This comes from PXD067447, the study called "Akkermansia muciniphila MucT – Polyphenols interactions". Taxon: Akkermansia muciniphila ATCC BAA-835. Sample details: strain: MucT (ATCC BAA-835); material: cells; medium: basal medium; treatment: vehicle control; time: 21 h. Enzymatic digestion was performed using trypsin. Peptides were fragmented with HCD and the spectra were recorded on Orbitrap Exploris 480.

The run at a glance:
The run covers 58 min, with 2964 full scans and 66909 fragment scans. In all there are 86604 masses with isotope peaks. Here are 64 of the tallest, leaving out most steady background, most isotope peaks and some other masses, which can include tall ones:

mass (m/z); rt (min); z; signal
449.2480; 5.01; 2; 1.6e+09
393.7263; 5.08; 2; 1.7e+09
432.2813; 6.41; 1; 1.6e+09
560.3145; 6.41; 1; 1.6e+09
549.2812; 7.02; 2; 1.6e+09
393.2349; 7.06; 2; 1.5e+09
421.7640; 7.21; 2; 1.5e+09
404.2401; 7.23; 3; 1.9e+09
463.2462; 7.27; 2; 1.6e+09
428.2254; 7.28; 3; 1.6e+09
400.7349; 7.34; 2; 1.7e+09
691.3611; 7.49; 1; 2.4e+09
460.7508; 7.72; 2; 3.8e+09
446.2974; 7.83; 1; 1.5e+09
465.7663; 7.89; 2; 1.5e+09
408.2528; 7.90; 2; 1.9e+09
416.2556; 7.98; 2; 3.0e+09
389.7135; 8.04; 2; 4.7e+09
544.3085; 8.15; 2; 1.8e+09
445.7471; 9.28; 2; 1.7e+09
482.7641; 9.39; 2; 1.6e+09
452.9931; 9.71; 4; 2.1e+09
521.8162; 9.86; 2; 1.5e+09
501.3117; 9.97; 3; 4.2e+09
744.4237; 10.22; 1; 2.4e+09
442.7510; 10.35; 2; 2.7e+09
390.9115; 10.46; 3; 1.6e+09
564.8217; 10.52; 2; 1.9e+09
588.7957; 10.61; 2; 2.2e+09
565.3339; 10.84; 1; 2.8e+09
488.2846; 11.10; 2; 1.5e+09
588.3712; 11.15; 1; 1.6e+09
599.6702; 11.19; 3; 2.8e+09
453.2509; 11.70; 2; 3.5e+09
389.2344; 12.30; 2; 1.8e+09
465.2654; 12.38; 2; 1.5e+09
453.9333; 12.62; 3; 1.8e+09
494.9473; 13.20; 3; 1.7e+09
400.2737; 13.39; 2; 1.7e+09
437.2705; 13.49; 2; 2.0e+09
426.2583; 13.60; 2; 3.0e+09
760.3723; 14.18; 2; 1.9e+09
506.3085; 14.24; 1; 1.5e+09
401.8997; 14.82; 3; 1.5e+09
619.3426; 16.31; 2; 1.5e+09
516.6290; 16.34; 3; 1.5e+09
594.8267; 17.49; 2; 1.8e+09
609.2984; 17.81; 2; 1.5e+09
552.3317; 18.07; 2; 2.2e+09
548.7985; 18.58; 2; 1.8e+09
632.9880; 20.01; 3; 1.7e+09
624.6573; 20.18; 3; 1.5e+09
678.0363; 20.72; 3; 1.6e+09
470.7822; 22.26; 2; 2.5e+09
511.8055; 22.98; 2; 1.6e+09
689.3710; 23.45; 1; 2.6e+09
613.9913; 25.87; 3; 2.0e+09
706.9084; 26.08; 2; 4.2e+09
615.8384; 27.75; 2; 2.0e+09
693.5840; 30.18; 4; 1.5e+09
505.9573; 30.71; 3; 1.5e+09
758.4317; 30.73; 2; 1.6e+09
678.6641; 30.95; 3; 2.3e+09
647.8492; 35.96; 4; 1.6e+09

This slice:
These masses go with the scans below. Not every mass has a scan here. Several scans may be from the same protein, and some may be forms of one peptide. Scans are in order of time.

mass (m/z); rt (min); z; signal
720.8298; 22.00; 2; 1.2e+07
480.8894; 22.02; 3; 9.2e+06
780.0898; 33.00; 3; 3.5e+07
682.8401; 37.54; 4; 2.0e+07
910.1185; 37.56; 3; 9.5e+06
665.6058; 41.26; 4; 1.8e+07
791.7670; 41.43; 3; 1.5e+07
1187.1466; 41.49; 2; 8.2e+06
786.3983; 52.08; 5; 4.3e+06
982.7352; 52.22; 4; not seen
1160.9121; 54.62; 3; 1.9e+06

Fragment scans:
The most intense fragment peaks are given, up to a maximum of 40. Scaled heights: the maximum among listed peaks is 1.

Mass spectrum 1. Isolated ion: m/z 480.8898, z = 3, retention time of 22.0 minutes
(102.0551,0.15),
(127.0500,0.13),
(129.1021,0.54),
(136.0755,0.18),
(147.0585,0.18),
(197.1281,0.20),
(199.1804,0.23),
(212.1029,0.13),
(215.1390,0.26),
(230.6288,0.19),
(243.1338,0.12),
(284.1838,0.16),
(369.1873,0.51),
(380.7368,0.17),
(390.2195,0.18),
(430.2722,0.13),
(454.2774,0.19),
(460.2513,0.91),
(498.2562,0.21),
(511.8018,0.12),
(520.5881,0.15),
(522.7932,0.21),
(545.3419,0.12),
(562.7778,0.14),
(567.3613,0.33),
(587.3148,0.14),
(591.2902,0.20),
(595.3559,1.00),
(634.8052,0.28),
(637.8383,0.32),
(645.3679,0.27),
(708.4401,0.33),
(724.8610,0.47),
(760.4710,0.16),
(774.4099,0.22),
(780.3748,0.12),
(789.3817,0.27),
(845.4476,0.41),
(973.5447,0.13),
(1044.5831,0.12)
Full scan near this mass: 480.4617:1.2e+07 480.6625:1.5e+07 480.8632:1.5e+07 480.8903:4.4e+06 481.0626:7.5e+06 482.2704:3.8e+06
Potential peptides:
1. GDSGETDLMFGRR - 90%
Peak labels: 102.06 [immonium E]; 390.22 [y6++]; 498.26 [y8++]; 562.78 [y9++]; 591.29 [y10++]; 634.81 [y11++]

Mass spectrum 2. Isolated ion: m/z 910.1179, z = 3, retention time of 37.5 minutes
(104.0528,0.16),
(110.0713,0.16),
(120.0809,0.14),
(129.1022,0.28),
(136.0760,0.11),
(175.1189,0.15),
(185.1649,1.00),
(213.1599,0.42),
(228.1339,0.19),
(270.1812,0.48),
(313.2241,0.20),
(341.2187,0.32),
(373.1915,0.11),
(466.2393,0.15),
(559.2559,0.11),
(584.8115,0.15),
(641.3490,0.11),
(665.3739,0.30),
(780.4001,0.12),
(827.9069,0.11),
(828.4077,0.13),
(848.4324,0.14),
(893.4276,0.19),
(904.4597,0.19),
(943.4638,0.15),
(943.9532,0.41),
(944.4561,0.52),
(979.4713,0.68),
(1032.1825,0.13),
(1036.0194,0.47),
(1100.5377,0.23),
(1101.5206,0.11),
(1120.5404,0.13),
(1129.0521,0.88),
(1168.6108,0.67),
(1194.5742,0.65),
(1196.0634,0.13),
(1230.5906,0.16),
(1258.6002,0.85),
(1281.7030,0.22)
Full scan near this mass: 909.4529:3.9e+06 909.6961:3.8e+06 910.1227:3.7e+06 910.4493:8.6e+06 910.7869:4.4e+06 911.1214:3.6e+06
Potential peptides:
1. LVGAMGELATMEEDLPKYDAKGYAR - 99%
Peak labels: 104.05 [immonium M]; 136.08 [immonium Y]; 175.12 [y1]; 185.16 [a2]; 213.16 [b2]; 228.13 [int VGA]; 270.18 [b3]; 313.22 [a4]; 341.22 [b4]; 466.24 [y4]; 584.81 [y10++]; 641.35 [y11++]; 665.37 [y6]; 780.40 [y7]; 827.91 [y14++]; 828.41 [y14++ iso1]; 943.46 [y8]; 943.95 [y16++]; 944.46 [y16++ iso1]; 979.47 [y17++]; 1036.02 [y18++]; 1100.54 [y19++]; 1120.54 [y20-NH3++]; 1129.05 [y20++]; 1168.61 [y10]; 1194.57 [y21++]; 1258.60 [y23++]; 1281.70 [y11]

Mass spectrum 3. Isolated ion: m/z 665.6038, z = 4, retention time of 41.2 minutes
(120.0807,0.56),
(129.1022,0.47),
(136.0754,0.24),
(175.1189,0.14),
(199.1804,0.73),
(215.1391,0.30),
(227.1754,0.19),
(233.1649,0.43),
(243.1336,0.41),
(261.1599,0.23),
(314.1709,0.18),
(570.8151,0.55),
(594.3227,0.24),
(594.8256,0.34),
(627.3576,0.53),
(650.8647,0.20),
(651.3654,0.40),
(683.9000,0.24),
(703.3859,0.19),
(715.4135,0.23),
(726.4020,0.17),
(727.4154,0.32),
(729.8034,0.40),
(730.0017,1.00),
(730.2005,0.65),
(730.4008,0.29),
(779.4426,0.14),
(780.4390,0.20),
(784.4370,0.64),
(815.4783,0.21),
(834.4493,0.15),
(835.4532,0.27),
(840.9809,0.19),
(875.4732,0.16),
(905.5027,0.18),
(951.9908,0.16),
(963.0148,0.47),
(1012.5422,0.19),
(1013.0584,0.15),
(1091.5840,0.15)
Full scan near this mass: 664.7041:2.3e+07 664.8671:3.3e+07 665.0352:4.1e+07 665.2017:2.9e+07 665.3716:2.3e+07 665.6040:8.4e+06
Potential peptides:
1. IEAYGTVDELNSLIGVVRHSGVSSR selected as M+1 - 99%
Peak labels: 136.08 [immonium Y]; 175.12 [y1]; 215.14 [a2]; 243.13 [b2]; 314.17 [b3]; 570.82 [y11++]; 627.36 [y12++]; 683.90 [y13++]; 727.42 [y14++]; 784.44 [y15++]; 840.98 [y16++]; 905.50 [y17++]; 963.01 [y18++]; 1012.54 [y19++]; 1091.58 [y21++]

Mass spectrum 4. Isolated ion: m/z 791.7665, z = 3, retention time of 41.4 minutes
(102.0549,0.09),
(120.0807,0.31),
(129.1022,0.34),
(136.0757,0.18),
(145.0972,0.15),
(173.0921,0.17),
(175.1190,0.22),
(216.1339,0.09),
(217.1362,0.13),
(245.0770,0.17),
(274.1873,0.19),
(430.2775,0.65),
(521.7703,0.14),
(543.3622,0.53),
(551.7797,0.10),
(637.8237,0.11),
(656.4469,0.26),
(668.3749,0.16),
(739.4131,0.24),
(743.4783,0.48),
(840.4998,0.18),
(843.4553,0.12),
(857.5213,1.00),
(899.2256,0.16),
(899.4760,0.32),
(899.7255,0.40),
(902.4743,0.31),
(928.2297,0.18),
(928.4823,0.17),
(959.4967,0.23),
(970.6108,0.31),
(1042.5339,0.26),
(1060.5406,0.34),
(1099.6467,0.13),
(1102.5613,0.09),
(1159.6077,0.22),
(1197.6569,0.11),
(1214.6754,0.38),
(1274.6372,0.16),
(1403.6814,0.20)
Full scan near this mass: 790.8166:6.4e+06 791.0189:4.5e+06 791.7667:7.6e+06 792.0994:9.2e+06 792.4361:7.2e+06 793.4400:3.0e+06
Potential peptides:
1. TAPRIEAYGTVDELNSLIGVVR - 99%
Peak labels: 102.05 [immonium E]; 136.08 [immonium Y]; 145.10 [a2]; 173.09 [b2]; 175.12 [y1]; 245.08 [int DE]; 274.19 [y2]; 430.28 [y4]; 521.77 [b10-H2O++]; 543.36 [y5]; 637.82 [b12++]; 656.45 [y6]; 668.37 [b6]; 739.41 [b7]; 743.48 [y7]; 840.50 [y8-NH3]; 857.52 [y8]; 902.47 [b8]; 959.50 [b9]; 970.61 [y9]; 1042.53 [b10-H2O]; 1060.54 [b10]; 1099.65 [y10]; 1159.61 [b11]; 1197.66 [y11-NH3]; 1214.68 [y11]; 1274.64 [b12]; 1403.68 [b13]

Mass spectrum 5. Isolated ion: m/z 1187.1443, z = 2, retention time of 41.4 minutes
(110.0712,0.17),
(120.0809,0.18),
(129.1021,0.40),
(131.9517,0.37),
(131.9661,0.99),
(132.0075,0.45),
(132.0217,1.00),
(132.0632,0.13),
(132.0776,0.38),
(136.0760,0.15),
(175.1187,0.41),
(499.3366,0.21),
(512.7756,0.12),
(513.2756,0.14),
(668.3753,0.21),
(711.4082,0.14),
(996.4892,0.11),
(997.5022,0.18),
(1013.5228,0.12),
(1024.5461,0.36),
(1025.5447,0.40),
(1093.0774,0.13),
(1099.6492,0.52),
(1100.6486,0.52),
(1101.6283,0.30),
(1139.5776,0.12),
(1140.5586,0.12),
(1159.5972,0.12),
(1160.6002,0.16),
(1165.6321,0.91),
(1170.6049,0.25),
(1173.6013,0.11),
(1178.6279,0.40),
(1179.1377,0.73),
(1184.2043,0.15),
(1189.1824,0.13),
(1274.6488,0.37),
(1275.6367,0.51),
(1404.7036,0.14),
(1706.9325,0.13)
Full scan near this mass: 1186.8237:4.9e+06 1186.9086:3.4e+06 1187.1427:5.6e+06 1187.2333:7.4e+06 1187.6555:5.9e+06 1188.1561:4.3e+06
The same neutral mass as scan 4, at another charge and at about the same time. The peaks in common include that scan's b6, b11, b12, y1 and y10.
Potential peptides:
1. TAPRIEAYGTVDELNSLIGVVR - 60%
Peak labels: 136.08 [immonium Y]; 175.12 [y1]; 668.38 [b6]; 1099.65 [y10]; 1100.65 [y10 iso1]; 1159.60 [b11]; 1160.60 [b11 iso1]; 1178.63 [prec-NH3++]; 1179.14 [prec-NH3++ iso1]; 1274.65 [b12]
Likely also present: LGMHLAGTSQPEESISYFDEILDPSEPDPVRK, charge 3, m/z 1186.58; its peaks: 499.34 [y4]; 996.49 [b10]; 1024.55 [y9]; 1139.58 [y10]

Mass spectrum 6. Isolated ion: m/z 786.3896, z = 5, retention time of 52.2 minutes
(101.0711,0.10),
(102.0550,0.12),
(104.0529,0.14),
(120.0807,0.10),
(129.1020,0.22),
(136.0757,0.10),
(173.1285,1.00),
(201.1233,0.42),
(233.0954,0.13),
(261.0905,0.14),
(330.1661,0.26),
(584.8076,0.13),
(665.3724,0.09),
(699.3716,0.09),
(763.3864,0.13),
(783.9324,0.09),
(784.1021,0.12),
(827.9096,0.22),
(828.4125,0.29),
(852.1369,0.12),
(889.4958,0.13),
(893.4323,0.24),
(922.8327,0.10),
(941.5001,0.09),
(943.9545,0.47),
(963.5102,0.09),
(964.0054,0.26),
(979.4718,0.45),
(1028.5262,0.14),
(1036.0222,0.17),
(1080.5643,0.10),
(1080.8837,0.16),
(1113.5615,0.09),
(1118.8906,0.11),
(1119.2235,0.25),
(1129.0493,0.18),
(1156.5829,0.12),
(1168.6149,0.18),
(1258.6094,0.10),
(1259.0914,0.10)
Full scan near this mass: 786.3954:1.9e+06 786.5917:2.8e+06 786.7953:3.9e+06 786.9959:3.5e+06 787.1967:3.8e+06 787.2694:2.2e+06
Against scan 2, the neutral mass is about 1199.58 Da heavier. Shared peaks include scan 2's y10, y10++, y14++, y16++, y17++, y18++, y20++ and y23++.
Potential peptides:
1. TVEMLDGVQARLVGAMGELATMEEDLPKYDAKGYAR - 90%
Peak labels: 101.07 [immonium Q]; 102.06 [immonium E]; 104.05 [immonium M]; 136.08 [immonium Y]; 173.13 [a2]; 201.12 [b2]; 233.10 [int TM]; 261.09 [int EM]; 330.17 [b3]; 584.81 [y10++]; 665.37 [y6]; 763.39 [y13++]; 827.91 [y14++]; 828.41 [y14++ iso1]; 893.43 [y15++]; 943.95 [y16++]; 979.47 [y17++]; 1028.53 [y28+++]; 1036.02 [y18++]; 1080.56 [y30+++]; 1118.89 [y31+++]; 1119.22 [y31+++ iso1]; 1129.05 [y20++]; 1156.58 [y32+++]; 1168.61 [y10]; 1258.61 [y23++]

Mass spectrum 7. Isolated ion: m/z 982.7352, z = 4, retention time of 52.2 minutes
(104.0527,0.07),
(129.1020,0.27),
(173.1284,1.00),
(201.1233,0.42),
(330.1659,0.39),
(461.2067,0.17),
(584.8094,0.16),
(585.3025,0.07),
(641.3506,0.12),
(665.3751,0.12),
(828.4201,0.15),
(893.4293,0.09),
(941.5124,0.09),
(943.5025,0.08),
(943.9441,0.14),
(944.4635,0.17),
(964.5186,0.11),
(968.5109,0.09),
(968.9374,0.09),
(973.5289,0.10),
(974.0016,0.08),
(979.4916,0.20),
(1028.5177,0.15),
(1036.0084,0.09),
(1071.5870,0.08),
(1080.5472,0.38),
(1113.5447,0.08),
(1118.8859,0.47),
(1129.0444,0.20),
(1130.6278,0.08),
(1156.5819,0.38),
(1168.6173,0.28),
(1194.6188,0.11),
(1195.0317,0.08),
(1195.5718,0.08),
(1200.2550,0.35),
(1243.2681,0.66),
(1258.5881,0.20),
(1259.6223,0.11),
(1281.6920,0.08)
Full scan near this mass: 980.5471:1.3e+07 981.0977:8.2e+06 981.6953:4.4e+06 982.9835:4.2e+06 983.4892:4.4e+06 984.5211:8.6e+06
Same neutral mass as scan 6, in a different charge state and at about the same time. The peaks in common include that scan's y16++, y18++, y20++, y23++, y28+++, y30+++, y31+++ and y32+++.
Potential peptides:
1. TVEMLDGVQARLVGAMGELATMEEDLPKYDAKGYAR - 90%
Peak labels: 104.05 [immonium M]; 173.13 [a2]; 201.12 [b2]; 330.17 [b3]; 461.21 [b4]; 584.81 [y10++]; 641.35 [y11++]; 665.38 [y6]; 893.43 [y15++]; 943.94 [y16++]; 1028.52 [y28+++]; 1036.01 [y18++]; 1080.55 [y30+++]; 1118.89 [y31+++]; 1129.04 [y20++]; 1156.58 [y32+++]; 1168.62 [y10]; 1200.26 [y33+++]; 1243.27 [y34+++]; 1258.59 [y23++]; 1281.69 [y11]

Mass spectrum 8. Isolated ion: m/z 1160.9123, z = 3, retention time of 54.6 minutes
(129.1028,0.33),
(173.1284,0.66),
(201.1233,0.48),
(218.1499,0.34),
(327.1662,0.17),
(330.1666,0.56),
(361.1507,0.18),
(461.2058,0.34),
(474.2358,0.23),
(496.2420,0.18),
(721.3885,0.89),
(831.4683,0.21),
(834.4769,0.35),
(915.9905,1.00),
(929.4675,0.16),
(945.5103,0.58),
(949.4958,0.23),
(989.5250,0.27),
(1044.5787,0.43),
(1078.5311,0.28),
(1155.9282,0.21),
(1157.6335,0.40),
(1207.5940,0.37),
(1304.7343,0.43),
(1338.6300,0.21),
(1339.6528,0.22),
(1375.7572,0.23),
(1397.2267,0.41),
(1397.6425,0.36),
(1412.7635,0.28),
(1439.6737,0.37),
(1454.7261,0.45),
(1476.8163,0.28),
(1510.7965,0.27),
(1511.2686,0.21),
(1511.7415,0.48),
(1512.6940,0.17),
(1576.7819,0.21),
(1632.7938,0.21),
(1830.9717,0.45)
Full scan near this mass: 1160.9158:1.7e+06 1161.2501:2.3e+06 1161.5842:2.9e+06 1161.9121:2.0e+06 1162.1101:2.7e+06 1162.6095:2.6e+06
Against scan 7, this peptide measures about 447.20 Da lighter. The peaks in common include scan 7's b2, b3 and b4. Moved by the same mass: scan 7's y11 to 834.48 (y7 here).
Potential peptides:
1. TVEMLDGVQARLVGAMGELATMEEDLPKYDAK - 90%
Peak labels: 129.10 [y1-H2O]; 173.13 [a2]; 201.12 [b2]; 218.15 [y2]; 330.17 [b3]; 461.21 [b4]; 496.24 [y4]; 721.39 [y6]; 834.48 [y7]; 929.47 [b18++]; 949.50 [y8]; 1078.53 [y9]; 1207.59 [y10]; 1338.63 [y11]; 1412.76 [b13]; 1439.67 [y12]
Likely also present: SGISFPEGATAFLVNGNSSLVVR, charge 2, m/z 1161.61; its peaks: 831.47 [y8]; 945.51 [y9]; 1044.58 [y10]; 1304.73 [y12]; 1476.82 [y14]; 1830.97 [y18]

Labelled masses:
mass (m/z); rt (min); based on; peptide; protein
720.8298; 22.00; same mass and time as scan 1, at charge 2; GDSGETDLMFGRR; Corrinoid adenosyltransferase (B2UQL0)
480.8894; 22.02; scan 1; GDSGETDLMFGRR; Corrinoid adenosyltransferase (B2UQL0)
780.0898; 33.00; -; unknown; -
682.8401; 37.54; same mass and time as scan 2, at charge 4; LVGAMGELATMEEDLPKYDAKGYAR; Corrinoid adenosyltransferase (B2UQL0)
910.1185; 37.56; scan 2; LVGAMGELATMEEDLPKYDAKGYAR; Corrinoid adenosyltransferase (B2UQL0)
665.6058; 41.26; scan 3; IEAYGTVDELNSLIGVVRHSGVSSR selected as M+1; Corrinoid adenosyltransferase (B2UQL0)
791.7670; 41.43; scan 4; TAPRIEAYGTVDELNSLIGVVR; Corrinoid adenosyltransferase (B2UQL0)
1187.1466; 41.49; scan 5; TAPRIEAYGTVDELNSLIGVVR (uncertain); Corrinoid adenosyltransferase (B2UQL0), if the peptide is right
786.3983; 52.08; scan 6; TVEMLDGVQARLVGAMGELATMEEDLPKYDAKGYAR; Corrinoid adenosyltransferase (B2UQL0)
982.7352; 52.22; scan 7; TVEMLDGVQARLVGAMGELATMEEDLPKYDAKGYAR; Corrinoid adenosyltransferase (B2UQL0)
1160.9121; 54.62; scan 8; TVEMLDGVQARLVGAMGELATMEEDLPKYDAK; Corrinoid adenosyltransferase (B2UQL0)

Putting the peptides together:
- Scans 1, 2, 3, 4, 6, 7 and 8: 6 peptides of Corrinoid adenosyltransferase (Amuc_0913, B2UQL0). These scans cover residues 8-20 and 24-88 of its 185 residues. Scan 5 may belong here too.